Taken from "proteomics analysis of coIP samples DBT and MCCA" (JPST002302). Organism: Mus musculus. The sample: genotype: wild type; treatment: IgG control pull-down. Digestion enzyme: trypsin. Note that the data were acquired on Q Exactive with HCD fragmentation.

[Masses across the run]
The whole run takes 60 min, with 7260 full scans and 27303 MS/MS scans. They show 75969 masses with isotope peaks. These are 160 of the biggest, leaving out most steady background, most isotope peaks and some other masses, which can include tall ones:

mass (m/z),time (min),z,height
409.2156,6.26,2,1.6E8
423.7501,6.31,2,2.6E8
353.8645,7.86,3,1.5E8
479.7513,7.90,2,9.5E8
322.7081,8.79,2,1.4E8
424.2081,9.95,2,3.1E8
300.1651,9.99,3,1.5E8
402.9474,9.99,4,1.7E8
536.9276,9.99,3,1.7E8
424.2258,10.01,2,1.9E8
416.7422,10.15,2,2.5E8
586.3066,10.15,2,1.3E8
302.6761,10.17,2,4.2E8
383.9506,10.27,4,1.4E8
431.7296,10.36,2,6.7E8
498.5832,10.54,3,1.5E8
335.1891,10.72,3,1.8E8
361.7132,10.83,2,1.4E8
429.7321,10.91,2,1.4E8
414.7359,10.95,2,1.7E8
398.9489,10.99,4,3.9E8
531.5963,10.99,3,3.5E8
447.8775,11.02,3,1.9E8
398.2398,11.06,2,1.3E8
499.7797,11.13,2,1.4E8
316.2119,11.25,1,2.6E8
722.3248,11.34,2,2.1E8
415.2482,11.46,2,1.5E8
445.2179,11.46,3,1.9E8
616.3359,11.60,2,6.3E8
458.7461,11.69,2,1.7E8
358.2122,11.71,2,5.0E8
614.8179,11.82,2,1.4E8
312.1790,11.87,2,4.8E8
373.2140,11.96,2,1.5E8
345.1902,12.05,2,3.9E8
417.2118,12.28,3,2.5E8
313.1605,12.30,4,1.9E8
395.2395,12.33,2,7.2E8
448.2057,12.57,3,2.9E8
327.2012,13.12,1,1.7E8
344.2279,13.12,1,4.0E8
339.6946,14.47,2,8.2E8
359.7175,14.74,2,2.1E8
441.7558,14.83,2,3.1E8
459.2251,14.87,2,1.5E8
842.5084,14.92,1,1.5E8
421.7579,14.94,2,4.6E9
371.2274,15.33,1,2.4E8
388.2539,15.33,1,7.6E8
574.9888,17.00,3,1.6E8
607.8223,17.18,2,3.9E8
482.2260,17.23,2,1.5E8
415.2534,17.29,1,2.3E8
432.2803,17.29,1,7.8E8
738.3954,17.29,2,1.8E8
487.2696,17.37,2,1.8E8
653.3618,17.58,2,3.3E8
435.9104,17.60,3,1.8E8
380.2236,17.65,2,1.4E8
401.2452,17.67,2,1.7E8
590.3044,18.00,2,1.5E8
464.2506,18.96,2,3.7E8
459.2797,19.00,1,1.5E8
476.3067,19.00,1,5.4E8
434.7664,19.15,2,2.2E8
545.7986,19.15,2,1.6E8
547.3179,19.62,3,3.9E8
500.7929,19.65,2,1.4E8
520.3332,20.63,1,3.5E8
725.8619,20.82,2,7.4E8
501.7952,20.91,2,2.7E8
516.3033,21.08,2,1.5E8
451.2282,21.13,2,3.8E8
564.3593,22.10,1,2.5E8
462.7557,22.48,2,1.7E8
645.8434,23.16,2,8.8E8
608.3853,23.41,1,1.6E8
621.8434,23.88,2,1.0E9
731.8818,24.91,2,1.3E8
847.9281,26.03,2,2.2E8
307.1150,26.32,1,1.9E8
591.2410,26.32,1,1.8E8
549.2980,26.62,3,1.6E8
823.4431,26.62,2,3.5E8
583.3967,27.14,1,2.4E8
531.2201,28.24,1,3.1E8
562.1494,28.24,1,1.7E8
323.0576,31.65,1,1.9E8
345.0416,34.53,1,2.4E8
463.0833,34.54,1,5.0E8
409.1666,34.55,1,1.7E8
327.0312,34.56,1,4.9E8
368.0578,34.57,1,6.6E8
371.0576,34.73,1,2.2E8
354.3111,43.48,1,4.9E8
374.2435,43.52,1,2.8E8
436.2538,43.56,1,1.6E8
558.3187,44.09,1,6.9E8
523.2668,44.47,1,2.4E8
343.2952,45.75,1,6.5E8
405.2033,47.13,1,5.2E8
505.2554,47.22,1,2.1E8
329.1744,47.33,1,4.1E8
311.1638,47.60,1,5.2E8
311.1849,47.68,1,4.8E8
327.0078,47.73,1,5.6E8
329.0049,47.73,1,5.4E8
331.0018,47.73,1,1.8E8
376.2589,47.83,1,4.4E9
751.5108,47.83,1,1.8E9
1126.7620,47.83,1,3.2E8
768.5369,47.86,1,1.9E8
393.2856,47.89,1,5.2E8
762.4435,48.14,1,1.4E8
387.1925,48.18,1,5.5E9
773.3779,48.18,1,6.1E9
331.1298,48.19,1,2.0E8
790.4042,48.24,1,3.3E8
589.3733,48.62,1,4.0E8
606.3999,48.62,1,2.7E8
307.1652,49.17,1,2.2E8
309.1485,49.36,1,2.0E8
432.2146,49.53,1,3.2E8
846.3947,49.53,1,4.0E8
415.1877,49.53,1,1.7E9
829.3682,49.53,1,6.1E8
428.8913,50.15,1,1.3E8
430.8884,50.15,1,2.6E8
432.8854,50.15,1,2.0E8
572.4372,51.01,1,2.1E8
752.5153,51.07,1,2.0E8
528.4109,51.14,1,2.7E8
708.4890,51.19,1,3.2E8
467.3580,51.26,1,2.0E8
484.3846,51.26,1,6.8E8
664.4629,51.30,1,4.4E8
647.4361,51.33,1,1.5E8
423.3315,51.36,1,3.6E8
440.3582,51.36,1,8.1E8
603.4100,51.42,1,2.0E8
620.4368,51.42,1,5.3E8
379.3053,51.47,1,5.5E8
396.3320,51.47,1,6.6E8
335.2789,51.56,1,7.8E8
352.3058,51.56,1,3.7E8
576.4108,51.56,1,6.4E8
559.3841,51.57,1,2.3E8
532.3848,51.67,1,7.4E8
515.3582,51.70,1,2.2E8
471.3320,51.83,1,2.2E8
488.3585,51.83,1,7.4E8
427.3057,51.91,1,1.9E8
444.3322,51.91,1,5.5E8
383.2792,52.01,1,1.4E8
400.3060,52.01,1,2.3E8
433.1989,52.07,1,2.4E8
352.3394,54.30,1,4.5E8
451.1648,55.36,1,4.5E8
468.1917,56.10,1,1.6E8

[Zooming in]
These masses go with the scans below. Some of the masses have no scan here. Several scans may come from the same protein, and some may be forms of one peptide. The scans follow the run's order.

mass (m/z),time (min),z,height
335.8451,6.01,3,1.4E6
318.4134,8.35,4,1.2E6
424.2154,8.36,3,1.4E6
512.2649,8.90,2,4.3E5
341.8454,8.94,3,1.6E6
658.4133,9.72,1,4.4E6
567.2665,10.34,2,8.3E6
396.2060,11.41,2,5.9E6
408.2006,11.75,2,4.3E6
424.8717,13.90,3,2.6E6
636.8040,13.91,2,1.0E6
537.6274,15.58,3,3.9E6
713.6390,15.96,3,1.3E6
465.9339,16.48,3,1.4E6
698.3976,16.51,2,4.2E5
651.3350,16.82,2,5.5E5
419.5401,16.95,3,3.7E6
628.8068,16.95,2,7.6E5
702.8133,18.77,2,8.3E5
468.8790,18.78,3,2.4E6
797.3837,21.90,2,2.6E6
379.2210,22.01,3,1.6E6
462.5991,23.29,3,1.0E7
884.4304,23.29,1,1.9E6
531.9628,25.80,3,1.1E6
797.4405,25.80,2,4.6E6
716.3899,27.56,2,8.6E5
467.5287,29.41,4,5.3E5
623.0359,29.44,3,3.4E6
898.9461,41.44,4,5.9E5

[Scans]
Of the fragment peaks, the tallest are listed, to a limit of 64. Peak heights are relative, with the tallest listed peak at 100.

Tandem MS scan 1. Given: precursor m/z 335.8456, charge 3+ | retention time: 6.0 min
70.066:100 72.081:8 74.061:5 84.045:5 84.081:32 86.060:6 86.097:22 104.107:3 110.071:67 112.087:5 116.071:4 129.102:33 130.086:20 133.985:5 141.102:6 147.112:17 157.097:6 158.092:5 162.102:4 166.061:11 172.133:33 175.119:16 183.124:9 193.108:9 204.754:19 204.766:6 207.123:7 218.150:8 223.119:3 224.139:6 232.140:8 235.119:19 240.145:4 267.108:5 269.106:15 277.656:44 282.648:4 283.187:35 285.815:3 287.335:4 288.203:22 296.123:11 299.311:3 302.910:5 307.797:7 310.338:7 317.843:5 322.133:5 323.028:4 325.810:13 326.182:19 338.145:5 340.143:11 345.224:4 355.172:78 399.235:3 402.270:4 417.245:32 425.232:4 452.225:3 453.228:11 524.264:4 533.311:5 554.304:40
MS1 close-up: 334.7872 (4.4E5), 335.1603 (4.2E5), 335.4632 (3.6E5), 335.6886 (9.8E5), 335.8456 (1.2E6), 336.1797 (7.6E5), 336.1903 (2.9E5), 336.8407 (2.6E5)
Peptide candidates: {"[Delta:H(2)C(2)]-RGDPHELR": "85%"}
Labelled peaks: 175.119: y1; 288.203: y2; 417.245: y3; 554.304: y4; 277.656: y4(2+); 326.182: y5(2+); 183.124: b1; 240.145: b2; 355.172: b3; 452.225: b4; 158.092: y1-NH3; 399.235: y3-H2O; 223.119: b2-NH3; 338.145: b3-NH3; 207.123: int. PH-CO; 235.119: int. PH; 267.108: int. HE; 70.066: imm(P); 84.045: imm(E-H2O); 86.097: imm(L/I); 110.071: imm(H); 112.087: imm(R-NH3)

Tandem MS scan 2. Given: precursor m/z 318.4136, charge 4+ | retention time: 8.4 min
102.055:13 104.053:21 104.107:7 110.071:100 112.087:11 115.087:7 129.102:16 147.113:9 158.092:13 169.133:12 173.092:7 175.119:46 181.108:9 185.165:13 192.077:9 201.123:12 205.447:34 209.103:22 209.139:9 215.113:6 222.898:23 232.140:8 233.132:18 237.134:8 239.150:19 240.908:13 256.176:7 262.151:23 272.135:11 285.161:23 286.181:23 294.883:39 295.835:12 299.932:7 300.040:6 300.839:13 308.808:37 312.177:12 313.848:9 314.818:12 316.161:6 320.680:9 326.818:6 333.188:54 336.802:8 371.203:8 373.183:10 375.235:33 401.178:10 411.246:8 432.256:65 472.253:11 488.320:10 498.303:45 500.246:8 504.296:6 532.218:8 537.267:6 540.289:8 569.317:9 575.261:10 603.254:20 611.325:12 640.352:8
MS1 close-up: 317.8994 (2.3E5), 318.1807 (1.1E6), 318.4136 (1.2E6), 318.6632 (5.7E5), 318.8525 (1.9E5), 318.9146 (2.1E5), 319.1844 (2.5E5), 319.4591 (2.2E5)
Peptide candidates: {"VRDEMAHVTGR": "99%"}
Labelled peaks: 175.119: y1; 232.140: y2; 333.188: y3; 432.256: y4; 569.317: y5; 285.161: y5(2+); 640.352: y6; 320.680: y6(2+); 256.176: b2; 371.203: b3; 500.246: b4; 158.092: y1-NH3; 215.113: y2-NH3; 316.161: y3-NH3; 239.150: b2-NH3; 472.253: a4; 401.178: int. RDE; 532.218: int. RDEM; 102.055: imm(E); 104.053: imm(M); 110.071: imm(H); 112.087: imm(R-NH3)

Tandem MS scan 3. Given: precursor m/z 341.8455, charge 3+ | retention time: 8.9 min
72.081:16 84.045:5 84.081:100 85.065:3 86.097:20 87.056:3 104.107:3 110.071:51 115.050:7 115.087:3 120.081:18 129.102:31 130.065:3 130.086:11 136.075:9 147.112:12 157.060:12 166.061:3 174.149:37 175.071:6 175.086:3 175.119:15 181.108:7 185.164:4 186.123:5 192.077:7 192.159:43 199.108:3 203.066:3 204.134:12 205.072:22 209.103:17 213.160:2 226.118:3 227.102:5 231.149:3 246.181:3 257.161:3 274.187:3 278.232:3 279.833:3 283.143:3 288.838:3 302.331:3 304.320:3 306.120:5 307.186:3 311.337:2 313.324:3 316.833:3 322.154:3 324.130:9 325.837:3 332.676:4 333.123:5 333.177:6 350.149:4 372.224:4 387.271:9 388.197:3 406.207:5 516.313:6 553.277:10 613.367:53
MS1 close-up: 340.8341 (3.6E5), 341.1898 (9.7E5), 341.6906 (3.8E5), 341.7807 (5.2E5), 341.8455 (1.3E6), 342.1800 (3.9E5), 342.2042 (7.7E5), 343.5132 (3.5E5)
Peptide candidates: {"SDAHPELVR": "99%"}
Labelled peaks: 175.119: y1; 274.187: y2; 387.271: y3; 516.313: y4; 613.367: y5; 307.186: y5(2+); 203.066: b2; 257.161: y2-NH3; 175.071: a2; 324.130: int. DAH; 72.081: imm(V); 84.045: imm(E-H2O); 86.097: imm(L/I); 110.071: imm(H)

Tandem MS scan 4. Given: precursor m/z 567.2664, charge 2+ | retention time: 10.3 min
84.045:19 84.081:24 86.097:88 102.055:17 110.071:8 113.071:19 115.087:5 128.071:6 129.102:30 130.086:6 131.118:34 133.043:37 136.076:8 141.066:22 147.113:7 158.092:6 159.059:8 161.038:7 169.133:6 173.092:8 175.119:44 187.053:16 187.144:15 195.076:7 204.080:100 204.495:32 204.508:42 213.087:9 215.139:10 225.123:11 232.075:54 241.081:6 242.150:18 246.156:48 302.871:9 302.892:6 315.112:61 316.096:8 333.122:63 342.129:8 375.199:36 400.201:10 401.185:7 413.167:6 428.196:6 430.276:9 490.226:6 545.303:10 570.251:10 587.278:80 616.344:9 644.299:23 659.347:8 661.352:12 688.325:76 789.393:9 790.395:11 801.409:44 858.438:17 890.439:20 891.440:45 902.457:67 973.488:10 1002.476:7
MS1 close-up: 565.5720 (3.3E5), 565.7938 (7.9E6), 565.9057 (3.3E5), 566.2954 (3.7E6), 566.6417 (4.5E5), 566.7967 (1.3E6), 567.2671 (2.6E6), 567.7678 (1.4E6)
Peptide candidates: {"C[Carbamidomethyl]ATITPDEAR": "99%"}
Labelled peaks: 175.119: y1; 246.156: y2; 375.199: y3; 490.226: y4; 587.278: y5; 688.325: y6; 801.409: y7; 902.457: y8; 973.488: y9; 232.075: b2; 333.122: b3; 158.092: y1-NH3; 570.251: y5-NH3; 315.112: b3-H2O; 428.196: b4-H2O; 133.043: a1; 204.080: a2; 173.092: int. AT; 187.144: int. TI-CO; 213.087: int. PD; 215.139: int. TI; 342.129: int. PDE; 413.167: int. PDEA; 84.045: imm(E-H2O); 86.097: imm(L/I); 102.055: imm(E)

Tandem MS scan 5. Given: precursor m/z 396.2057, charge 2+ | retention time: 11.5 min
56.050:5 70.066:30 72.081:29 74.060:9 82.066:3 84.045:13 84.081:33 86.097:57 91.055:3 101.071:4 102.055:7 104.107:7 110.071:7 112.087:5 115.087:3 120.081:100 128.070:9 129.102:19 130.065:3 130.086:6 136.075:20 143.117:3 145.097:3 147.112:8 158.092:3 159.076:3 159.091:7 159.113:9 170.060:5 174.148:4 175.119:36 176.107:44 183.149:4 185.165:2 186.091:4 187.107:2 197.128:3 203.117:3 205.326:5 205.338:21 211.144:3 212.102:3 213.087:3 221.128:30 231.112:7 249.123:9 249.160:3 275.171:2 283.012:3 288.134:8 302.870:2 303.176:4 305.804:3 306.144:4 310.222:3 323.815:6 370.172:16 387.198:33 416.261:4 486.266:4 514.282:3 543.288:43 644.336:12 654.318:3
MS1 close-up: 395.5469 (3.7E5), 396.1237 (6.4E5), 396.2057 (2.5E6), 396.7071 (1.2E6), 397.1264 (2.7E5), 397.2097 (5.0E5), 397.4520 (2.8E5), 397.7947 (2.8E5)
Peptide candidates: {"FTGVPDR": "99%"}
Labelled peaks: 175.119: y1; 387.198: y3; 486.266: y4; 543.288: y5; 644.336: y6; 249.123: b2; 306.144: b3; 158.092: y1-NH3; 370.172: y3-NH3; 231.112: b2-H2O; 288.134: b3-H2O; 221.128: a2; 159.076: int. TG; 197.128: int. VP; 213.087: int. PD; 70.066: imm(P); 72.081: imm(V); 74.060: imm(T); 112.087: imm(R-NH3); 120.081: imm(F)

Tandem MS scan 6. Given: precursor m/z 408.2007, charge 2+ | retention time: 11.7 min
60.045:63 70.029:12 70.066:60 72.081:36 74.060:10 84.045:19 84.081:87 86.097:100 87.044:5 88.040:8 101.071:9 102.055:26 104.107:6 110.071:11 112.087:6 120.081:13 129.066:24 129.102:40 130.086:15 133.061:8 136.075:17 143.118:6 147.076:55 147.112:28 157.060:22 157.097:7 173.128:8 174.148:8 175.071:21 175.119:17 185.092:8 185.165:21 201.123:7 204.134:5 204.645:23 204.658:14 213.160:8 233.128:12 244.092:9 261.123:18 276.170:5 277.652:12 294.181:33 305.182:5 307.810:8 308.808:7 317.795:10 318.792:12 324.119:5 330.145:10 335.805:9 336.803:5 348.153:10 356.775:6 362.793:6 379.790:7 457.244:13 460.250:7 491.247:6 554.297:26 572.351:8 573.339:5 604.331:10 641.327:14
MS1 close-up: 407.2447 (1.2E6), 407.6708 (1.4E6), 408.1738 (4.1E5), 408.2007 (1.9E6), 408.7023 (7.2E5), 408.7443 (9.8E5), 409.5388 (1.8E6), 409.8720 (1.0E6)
Peptide candidates: {"SSSPYFK": "99%"}
Labelled peaks: 147.112: y1; 294.181: y2; 457.244: y3; 554.297: y4; 277.652: y4(2+); 641.327: y5; 175.071: b2; 129.102: y1-H2O; 130.086: y1-NH3; 276.170: y2-H2O; 157.060: b2-H2O; 244.092: b3-H2O; 60.045: a1; 147.076: a2; 330.145: int. SPY-H2O; 348.153: int. SPY; 70.066: imm(P); 84.081: imm(K-NH3); 120.081: imm(F); 136.075: imm(Y)

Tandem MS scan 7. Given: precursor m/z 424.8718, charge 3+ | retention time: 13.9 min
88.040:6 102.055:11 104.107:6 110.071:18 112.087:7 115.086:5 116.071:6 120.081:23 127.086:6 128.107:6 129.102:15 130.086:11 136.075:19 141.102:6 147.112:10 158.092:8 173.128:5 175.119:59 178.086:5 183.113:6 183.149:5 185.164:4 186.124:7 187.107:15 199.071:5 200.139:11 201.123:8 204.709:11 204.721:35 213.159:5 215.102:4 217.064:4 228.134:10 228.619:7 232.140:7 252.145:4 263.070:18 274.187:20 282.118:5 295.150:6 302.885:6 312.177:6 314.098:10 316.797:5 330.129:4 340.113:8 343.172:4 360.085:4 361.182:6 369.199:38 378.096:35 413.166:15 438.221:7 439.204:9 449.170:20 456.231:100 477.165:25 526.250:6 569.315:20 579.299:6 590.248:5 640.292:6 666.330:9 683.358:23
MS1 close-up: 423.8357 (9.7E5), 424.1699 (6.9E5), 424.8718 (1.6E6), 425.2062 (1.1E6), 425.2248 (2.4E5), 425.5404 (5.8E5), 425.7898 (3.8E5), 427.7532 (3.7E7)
Peptide candidates: {"M[Oxidation]DDVINISGHR": "99%"}
Labelled peaks: 175.119: y1; 312.177: y2; 369.199: y3; 456.231: y4; 228.619: y4(2+); 569.315: y5; 683.358: y6; 263.070: b2; 378.096: b3; 477.165: b4; 590.248: b5; 158.092: y1-NH3; 295.150: y2-NH3; 438.221: y4-H2O; 439.204: y4-NH3; 666.330: y6-NH3; 199.071: b2-CH4SO; 314.098: b3-CH4SO; 360.085: b3-H2O; 413.166: b4-CH4SO; 526.250: b5-CH4SO; 640.292: b6-CH4SO; 449.170: a4; 173.128: int. IS-CO; 183.113: int. IS-H2O; 185.164: int. VI-CO; 187.107: int. DV-CO; 200.139: int. IN-CO; 201.123: int. IS; 213.159: int. VI; 215.102: int. DV; 228.134: int. IN; 282.118: int. SGH; 330.129: int. DDV; 88.040: imm(D); 110.071: imm(H); 112.087: imm(R-NH3)

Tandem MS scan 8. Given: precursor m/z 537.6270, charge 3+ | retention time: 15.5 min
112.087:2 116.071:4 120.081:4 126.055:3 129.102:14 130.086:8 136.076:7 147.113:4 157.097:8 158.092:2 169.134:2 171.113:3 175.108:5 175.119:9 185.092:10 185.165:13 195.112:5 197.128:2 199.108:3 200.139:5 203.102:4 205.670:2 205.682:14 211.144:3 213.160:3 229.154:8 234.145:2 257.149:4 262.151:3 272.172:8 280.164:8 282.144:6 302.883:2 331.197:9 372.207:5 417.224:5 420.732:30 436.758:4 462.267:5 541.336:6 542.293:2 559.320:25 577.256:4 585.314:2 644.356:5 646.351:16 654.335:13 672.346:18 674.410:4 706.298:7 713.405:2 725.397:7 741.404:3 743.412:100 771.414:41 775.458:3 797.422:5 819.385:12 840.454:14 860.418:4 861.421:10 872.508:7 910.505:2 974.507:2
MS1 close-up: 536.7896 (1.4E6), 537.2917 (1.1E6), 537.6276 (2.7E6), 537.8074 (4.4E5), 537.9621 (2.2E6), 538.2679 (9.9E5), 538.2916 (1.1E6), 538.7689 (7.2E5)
Peptide candidates: {"YPRPASVPPSPSLSR": "99%"}
Labelled peaks: 175.119: y1; 262.151: y2; 462.267: y4; 559.320: y5; 280.164: y5(2+); 646.351: y6; 743.412: y7; 372.207: y7(2+); 840.454: y8; 420.732: y8(2+); 417.224: b3; 585.314: b5; 672.346: b6; 771.414: b7; 158.092: y1-NH3; 542.293: y5-NH3; 725.397: y7-H2O; 654.335: b6-H2O; 644.356: a6; 157.097: int. PS-CO; 169.134: int. VP-CO; 185.092: int. PS; 195.112: int. PP; 197.128: int. VP; 282.144: int. PPS; 112.087: imm(R-NH3); 136.076: imm(Y)

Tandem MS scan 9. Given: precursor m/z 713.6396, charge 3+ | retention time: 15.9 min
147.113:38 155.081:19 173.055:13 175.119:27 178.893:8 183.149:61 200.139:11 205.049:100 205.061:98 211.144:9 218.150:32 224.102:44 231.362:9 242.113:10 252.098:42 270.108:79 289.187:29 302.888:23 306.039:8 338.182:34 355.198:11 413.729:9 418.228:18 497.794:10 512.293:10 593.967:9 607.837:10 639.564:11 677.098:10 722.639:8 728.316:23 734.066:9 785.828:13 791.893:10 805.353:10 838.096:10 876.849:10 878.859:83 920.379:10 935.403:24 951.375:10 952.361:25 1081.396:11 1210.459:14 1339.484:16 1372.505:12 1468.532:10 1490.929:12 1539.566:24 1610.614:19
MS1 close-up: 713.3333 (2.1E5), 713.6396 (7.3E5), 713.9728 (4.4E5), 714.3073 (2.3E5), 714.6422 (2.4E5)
Peptide candidates: {"DGPLGEDSERYDEEEEAAK": "99%"}
Labelled peaks: 147.113: y1; 218.150: y2; 289.187: y3; 418.228: y4; 805.353: y7; 920.379: y8; 728.316: y12(2+); 785.828: y13(2+); 878.859: y15(2+); 935.403: y16(2+); 173.055: b2; 270.108: b3; 200.139: y2-H2O; 252.098: b3-H2O; 242.113: a3

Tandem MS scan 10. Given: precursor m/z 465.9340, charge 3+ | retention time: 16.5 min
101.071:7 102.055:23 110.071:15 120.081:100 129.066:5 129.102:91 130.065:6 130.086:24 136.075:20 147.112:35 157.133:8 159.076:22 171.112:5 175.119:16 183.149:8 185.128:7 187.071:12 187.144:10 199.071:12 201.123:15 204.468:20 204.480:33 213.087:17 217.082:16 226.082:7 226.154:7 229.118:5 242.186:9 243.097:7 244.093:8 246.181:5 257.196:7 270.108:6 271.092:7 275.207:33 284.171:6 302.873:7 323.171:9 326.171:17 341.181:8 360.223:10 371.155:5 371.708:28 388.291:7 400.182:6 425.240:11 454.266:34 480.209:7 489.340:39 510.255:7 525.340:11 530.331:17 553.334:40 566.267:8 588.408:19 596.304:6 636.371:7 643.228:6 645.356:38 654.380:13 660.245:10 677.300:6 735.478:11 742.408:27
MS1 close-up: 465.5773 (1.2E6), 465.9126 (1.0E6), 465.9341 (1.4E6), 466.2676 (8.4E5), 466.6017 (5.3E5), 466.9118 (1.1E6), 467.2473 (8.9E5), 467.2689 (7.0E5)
Peptide candidates: {"KPDIVTPN[Deamidated]GLNVK": "99%"}
Labelled peaks: 147.112: y1; 246.181: y2; 360.223: y3; 530.331: y5; 645.356: y6; 742.408: y7; 371.708: y7(2+); 226.154: b2; 341.181: b3; 454.266: b4; 553.334: b5; 654.380: b6; 129.102: y1-H2O; 130.086: y1-NH3; 323.171: b3-H2O; 636.371: b6-H2O; 525.340: a5; 270.108: int. PN[Deamidated]G; 326.171: int. PDI; 371.155: int. TPN[Deamidated]G; 400.182: int. N[Deamidated]GLN; 425.240: int. PDIV; 596.304: int. PN[Deamidated]GLNV

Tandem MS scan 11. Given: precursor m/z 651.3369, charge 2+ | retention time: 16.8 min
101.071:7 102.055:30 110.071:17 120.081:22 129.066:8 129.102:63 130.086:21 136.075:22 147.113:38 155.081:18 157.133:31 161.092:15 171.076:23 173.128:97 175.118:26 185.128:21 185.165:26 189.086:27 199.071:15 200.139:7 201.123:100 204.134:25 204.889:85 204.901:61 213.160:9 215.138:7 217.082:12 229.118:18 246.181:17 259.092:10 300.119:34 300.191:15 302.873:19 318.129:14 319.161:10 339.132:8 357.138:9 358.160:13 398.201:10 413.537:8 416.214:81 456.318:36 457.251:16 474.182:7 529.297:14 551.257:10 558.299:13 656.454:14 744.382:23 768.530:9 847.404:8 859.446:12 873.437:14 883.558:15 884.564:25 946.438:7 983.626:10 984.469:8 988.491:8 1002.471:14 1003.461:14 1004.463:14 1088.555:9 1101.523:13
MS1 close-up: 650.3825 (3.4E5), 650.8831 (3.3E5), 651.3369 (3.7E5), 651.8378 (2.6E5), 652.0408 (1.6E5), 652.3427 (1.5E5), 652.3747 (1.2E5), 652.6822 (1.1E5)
Peptide candidates: {"SLVEESQLPDGK": "90%"}
Labelled peaks: 147.113: y1; 204.134: y2; 319.161: y3; 416.214: y4; 529.297: y5; 744.382: y7; 873.437: y8; 1002.471: y9; 201.123: b2; 300.191: b3; 129.102: y1-H2O; 130.086: y1-NH3; 398.201: y4-H2O; 984.469: y9-H2O; 173.128: a2; 358.160: int. VEE; 474.182: int. EESQ; 101.071: imm(Q); 102.055: imm(E)
Apparently also in the isolation window: TSEVDLAKPLVK [z=2] - 189.086: b2; 246.181: y2; 318.129: b3; 456.318: y4; 768.530: y7; 883.558: y8

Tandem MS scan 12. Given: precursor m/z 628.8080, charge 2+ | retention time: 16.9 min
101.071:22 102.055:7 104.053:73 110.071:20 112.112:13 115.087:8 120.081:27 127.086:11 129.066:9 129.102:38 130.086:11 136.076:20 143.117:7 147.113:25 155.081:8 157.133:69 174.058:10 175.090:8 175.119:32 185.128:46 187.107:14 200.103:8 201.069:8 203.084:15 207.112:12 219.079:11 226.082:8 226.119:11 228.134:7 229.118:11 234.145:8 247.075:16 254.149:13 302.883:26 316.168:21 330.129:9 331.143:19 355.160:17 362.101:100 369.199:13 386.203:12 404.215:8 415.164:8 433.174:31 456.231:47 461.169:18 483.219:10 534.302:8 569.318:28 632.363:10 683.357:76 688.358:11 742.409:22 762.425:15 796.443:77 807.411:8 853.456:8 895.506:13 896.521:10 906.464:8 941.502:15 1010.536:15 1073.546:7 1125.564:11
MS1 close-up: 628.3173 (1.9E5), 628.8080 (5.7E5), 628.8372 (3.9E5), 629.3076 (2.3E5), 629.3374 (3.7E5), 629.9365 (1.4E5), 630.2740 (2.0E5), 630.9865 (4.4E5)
Relative to scan 7, the neutral mass is about 15.99 Da lighter. Recurring here: scan 7's y1, y3, y4, y5 and y6. Moved by the same mass: scan 7's b2 to 247.075, b3 to 362.101, b4 to 461.169.
Peptide candidates: {"MDDVINISGHR": "99%"}
Labelled peaks: 175.119: y1; 369.199: y3; 456.231: y4; 569.318: y5; 683.357: y6; 796.443: y7; 895.506: y8; 1010.536: y9; 1125.564: y10; 247.075: b2; 362.101: b3; 461.169: b4; 219.079: a2; 433.174: a4; 228.134: int. IN; 330.129: int. DDV; 104.053: imm(M); 110.071: imm(H)
Apparently also in the isolation window: AIMAQLPQEQK [z=2] - 147.113: y1; 185.128: b2; 316.168: b3; 404.215: y3; 742.409: y6; 853.456: b8; 941.502: y8

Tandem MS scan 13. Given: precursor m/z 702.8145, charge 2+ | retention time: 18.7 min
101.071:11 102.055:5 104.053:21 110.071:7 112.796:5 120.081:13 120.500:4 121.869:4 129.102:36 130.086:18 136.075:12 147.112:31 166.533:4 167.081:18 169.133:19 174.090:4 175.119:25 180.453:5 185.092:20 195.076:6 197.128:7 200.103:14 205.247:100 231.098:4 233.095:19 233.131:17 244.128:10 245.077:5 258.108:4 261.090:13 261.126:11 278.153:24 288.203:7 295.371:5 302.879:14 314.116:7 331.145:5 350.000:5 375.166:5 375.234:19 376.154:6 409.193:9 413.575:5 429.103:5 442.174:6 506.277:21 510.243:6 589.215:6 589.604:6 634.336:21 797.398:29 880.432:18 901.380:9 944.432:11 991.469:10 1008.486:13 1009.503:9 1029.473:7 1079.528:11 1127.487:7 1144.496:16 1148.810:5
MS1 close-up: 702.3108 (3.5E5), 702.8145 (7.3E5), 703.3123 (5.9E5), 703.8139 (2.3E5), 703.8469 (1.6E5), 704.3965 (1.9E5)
Peptide candidates: {"M[Oxidation]LDKEDFTMMK": "99%"}
Labelled peaks: 147.112: y1; 278.153: y2; 409.193: y3; 510.243: y4; 901.380: y7; 1029.473: y8; 1144.496: y9; 261.126: b2; 376.154: b3; 129.102: y1-H2O; 130.086: y1-NH3; 197.128: b2-CH4SO; 233.131: a2; 102.055: imm(E); 104.053: imm(M); 120.081: imm(F)

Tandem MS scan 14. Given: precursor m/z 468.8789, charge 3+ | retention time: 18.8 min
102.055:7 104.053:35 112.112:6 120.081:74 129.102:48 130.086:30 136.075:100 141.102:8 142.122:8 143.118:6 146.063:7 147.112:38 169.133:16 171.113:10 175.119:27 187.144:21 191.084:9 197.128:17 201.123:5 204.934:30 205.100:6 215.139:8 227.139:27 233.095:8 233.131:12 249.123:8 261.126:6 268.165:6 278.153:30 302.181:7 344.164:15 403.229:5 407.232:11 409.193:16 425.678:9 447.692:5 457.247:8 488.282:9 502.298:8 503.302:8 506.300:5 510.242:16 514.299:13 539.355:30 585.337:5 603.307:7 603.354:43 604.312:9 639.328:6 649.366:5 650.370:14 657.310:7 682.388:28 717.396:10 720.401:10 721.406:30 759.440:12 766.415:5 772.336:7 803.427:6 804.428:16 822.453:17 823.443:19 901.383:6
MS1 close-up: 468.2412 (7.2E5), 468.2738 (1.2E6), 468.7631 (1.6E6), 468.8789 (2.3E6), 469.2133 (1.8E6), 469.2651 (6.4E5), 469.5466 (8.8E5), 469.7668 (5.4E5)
Same neutral mass as scan 13, in a different charge state and at about the same time. Recurring here: that scan's b2, y1, y2, y3, y4 and y7.
Peptide candidates: {"M[Oxidation]LDKEDFTMMK": "99%"}
Labelled peaks: 147.112: y1; 278.153: y2; 409.193: y3; 205.100: y3(2+); 510.242: y4; 657.310: y5; 772.336: y6; 901.383: y7; 261.126: b2; 129.102: y1-H2O; 130.086: y1-NH3; 197.128: b2-CH4SO; 233.131: a2; 102.055: imm(E); 104.053: imm(M); 120.081: imm(F)
Apparently also in the isolation window: IGYPVM[Oxidation]IK [z=2] - 171.113: b2; 407.232: y3; 506.300: y4; 603.354: y5; 766.415: y6; 823.443: y7

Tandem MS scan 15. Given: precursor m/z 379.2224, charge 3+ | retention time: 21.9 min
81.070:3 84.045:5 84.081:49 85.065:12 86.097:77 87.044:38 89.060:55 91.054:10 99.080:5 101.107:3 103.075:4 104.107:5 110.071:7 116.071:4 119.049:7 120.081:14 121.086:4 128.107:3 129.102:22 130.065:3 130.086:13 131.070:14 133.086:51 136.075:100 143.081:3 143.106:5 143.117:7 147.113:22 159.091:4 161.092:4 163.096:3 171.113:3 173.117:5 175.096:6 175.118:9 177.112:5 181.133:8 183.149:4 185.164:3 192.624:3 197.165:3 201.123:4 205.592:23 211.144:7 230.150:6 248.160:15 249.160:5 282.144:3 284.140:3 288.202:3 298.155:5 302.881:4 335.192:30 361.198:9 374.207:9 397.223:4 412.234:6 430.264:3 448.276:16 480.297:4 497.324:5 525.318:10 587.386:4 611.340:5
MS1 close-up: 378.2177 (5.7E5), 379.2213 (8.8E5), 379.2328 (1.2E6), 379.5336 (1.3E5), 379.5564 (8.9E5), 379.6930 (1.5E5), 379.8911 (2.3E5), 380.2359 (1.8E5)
Peptide candidates: {"KWPLYLSTK": "99%"}
Labelled peaks: 147.113: y1; 248.160: y2; 335.192: y3; 448.276: y4; 611.340: y5; 412.234: b3; 525.318: b4; 129.102: y1-H2O; 130.086: y1-NH3; 230.150: y2-H2O; 116.071: y2-NH3(2+); 430.264: y4-H2O; 298.155: b2-NH3; 101.107: a1; 497.324: a4; 183.149: int. PL-CO; 201.123: int. LS; 211.144: int. PL; 284.140: int. WP; 374.207: int. PLY; 397.223: int. WPL; 84.081: imm(K-NH3); 86.097: imm(L/I); 136.075: imm(Y)

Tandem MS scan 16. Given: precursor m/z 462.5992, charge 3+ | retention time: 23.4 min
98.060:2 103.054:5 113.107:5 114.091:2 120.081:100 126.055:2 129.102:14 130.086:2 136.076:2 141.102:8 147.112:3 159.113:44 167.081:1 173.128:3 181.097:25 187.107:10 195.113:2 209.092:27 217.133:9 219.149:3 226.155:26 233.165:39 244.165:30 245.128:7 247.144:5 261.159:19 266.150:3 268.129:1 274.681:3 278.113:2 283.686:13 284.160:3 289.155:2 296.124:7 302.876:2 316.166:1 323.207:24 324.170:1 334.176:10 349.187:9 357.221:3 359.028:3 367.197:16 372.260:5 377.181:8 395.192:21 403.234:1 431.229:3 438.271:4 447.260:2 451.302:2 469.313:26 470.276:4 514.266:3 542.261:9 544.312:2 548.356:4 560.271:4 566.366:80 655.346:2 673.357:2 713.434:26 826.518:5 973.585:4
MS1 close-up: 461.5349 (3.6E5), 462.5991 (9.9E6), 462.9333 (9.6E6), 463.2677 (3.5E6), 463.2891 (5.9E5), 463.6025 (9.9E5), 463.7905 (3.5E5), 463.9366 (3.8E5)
Peptide candidates: no reliable match

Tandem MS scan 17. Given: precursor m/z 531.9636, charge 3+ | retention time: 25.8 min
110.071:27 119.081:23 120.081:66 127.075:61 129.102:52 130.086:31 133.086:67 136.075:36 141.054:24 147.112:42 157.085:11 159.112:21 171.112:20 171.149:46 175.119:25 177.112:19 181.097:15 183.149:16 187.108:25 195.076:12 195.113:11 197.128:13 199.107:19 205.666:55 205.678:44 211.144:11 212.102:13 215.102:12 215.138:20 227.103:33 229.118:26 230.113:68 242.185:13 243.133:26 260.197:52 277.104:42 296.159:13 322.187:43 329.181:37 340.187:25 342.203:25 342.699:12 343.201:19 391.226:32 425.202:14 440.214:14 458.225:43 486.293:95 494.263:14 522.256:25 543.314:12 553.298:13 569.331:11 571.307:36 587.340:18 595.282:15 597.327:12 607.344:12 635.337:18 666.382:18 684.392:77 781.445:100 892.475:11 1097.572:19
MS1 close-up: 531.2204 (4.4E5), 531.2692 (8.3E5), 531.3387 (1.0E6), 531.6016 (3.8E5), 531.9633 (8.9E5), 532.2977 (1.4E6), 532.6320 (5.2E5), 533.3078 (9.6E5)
Peptide candidates: {"TQVELLEPPTPELK": "99%"}
Labelled peaks: 147.112: y1; 260.197: y2; 486.293: y4; 587.340: y5; 342.699: y6(2+); 781.445: y7; 391.226: y7(2+); 230.113: b2; 329.181: b3; 458.225: b4; 571.307: b5; 684.392: b6; 129.102: y1-H2O; 130.086: y1-NH3; 242.185: y2-H2O; 569.331: y5-H2O; 212.102: b2-H2O; 440.214: b4-H2O; 553.298: b5-H2O; 666.382: b6-H2O; 892.475: b8-H2O; 543.314: a5; 296.159: int. PPT; 340.187: int. LEP; 342.203: int. VEL; 425.202: int. EPPT; 522.256: int. PPTPE; 635.337: int. PPTPEL

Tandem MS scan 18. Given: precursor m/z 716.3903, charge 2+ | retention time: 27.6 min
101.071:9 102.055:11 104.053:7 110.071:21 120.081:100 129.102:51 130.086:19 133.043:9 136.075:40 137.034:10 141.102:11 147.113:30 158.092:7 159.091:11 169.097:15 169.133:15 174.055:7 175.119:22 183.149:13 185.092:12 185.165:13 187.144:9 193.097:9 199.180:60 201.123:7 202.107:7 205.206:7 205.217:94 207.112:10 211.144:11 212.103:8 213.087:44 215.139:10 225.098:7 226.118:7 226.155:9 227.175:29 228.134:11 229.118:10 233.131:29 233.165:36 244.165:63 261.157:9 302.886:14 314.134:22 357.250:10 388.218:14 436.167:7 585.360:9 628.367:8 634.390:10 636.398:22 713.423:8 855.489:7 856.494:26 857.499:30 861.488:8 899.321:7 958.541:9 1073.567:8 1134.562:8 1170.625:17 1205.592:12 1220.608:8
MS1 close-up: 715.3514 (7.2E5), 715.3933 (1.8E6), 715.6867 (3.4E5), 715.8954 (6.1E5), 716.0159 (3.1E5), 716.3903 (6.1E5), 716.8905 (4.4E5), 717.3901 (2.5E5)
Peptide candidates: {"LLANC[Carbamidomethyl]FQVEIPK": "99%"}
Labelled peaks: 147.113: y1; 244.165: y2; 357.250: y3; 585.360: y5; 713.423: y6; 1134.562: y9; 1205.592: y10; 227.175: b2; 129.102: y1-H2O; 130.086: y1-NH3; 226.155: y2-H2O; 199.180: a2; 436.167: int. C[Carbamidomethyl]FQ; 101.071: imm(Q); 102.055: imm(E); 120.081: imm(F); 133.043: imm(C(cam))

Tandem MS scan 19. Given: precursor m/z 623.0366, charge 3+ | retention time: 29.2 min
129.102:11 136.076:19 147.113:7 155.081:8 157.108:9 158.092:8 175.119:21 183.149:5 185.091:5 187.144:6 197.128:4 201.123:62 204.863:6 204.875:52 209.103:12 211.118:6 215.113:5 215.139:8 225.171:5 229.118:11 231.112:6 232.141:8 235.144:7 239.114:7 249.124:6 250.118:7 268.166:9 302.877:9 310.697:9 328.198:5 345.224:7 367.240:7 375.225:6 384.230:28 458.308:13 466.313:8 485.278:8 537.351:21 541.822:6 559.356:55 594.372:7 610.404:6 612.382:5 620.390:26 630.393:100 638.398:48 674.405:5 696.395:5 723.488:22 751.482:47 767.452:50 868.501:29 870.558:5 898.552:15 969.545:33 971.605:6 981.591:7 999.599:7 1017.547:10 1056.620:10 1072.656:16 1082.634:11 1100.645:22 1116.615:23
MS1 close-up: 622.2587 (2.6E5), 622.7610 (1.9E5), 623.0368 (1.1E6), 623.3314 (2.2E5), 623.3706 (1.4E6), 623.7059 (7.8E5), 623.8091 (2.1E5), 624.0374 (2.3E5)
Peptide candidates: {"RLPVATIFTTHATLLGR": "99%"}
Labelled peaks: 175.119: y1; 232.141: y2; 345.224: y3; 458.308: y4; 559.356: y5; 630.393: y6; 767.452: y7; 384.230: y7(2+); 868.501: y8; 969.545: y9; 485.278: y9(2+); 1116.615: y10; 466.313: b4; 537.351: b5; 638.398: b6; 751.482: b7; 898.552: b8; 999.599: b9; 1100.645: b10; 157.108: y1-H2O; 158.092: y1-NH3; 215.113: y2-NH3; 328.198: y3-NH3; 612.382: y6-H2O; 375.225: y7-H2O(2+); 620.390: b6-H2O; 310.697: b6-H2O(2+); 981.591: b9-H2O; 1082.634: b10-H2O; 541.822: b10-H2O(2+); 696.395: b13-H2O(2+); 610.404: a6; 723.488: a7; 870.558: a8; 971.605: a9; 1072.656: a10; 187.144: int. TI-CO; 197.128: int. PV; 209.103: int. HA; 211.118: int. TH-CO; 215.139: int. TI; 231.112: int. FT-H2O; 239.114: int. TH; 249.124: int. FT; 268.166: int. PVA

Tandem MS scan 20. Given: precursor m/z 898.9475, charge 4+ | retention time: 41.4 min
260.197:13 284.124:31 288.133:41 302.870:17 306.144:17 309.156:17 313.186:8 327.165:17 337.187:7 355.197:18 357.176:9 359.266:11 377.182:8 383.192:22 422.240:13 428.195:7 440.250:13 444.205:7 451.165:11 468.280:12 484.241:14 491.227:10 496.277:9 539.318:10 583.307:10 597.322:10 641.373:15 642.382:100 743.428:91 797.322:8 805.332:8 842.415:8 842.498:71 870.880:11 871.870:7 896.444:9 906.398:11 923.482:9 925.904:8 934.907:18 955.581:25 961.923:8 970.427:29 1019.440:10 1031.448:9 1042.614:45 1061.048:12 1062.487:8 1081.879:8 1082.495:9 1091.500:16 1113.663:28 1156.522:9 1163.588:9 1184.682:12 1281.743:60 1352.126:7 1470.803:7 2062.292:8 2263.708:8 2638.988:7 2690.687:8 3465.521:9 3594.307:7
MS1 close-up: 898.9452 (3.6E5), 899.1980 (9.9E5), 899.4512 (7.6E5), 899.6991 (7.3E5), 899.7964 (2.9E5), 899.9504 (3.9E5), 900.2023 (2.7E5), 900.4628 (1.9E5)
Peptide candidates: {"C[Carbamidomethyl]QIKNDAGMQEC[Carbamidomethyl]YATLSVLEPAAIVEKPESIK": "60%"}
Labelled peaks: 260.197: y2; 1042.614: y9; 1184.682: y11; 1281.743: y12; 641.373: y12(2+); 444.205: b8(2+); 1156.522: b20(2+)

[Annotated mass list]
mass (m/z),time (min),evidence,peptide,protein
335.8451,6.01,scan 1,[Delta:H(2)C(2)]-RGDPHELR,Slc25a12
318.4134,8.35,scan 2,VRDEMAHVTGR,Ago3
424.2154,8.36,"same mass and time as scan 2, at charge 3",VRDEMAHVTGR,Ago3
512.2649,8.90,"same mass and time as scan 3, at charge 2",SDAHPELVR,Kank2
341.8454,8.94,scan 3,SDAHPELVR,Kank2
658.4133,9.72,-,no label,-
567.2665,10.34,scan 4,C[Carbamidomethyl]ATITPDEAR,Idh2
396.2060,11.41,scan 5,FTGVPDR,a variant or close relative of Igk
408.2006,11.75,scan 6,SSSPYFK,Snx9 (or a close relative)
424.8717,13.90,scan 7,M[Oxidation]DDVINISGHR,Acss1
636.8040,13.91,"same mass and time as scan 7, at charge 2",M[Oxidation]DDVINISGHR,Acss1
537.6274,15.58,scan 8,YPRPASVPPSPSLSR,Gys1
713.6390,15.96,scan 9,DGPLGEDSERYDEEEEAAK,Gys1
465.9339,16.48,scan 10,KPDIVTPN[Deamidated]GLNVK,Gys1
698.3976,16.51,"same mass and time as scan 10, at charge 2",KPDIVTPN[Deamidated]GLNVK,Gys1
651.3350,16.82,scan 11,SLVEESQLPDGK,Ttn
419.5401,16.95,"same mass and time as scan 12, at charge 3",MDDVINISGHR,Acss1
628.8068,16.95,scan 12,MDDVINISGHR,Acss1
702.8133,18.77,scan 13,M[Oxidation]LDKEDFTMMK,Gys1
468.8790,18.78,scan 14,M[Oxidation]LDKEDFTMMK,Gys1
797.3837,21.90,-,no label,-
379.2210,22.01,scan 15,KWPLYLSTK,Idh2
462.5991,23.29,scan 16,no label,-
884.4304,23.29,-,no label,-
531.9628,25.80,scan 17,TQVELLEPPTPELK,Gys1
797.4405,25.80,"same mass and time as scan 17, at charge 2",TQVELLEPPTPELK,Gys1
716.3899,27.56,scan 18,LLANC[Carbamidomethyl]FQVEIPK,Ago3
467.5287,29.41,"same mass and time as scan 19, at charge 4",RLPVATIFTTHATLLGR,Gys1
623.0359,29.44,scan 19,RLPVATIFTTHATLLGR,Gys1
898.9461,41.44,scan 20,C[Carbamidomethyl]QIKNDAGMQEC[Carbamidomethyl]YATLSVLEPAAIVEKPESIK (uncertain),"Ttn, if the peptide is right"

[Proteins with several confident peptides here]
- Scans 2 and 18: 2 peptides of Protein argonaute-3 (Ago3, Q8CJF9). These scans cover residues 32-43 and 402-412 of its 860 residues.
- Scans 4 and 15: 2 peptides of Isocitrate dehydrogenase [NADP], mitochondrial (Idh2, P54071). These scans cover residues 113-122 and 243-251 of its 452 residues.
- Scans 8, 9, 10, 13, 14, 17 and 19: 6 peptides of Glycogen [starch] synthase, muscle (Gys1, Q9Z1E4). These scans cover residues 75-88, 195-211, 273-285, 419-429, 636-650 and 665-683 of its 738 residues.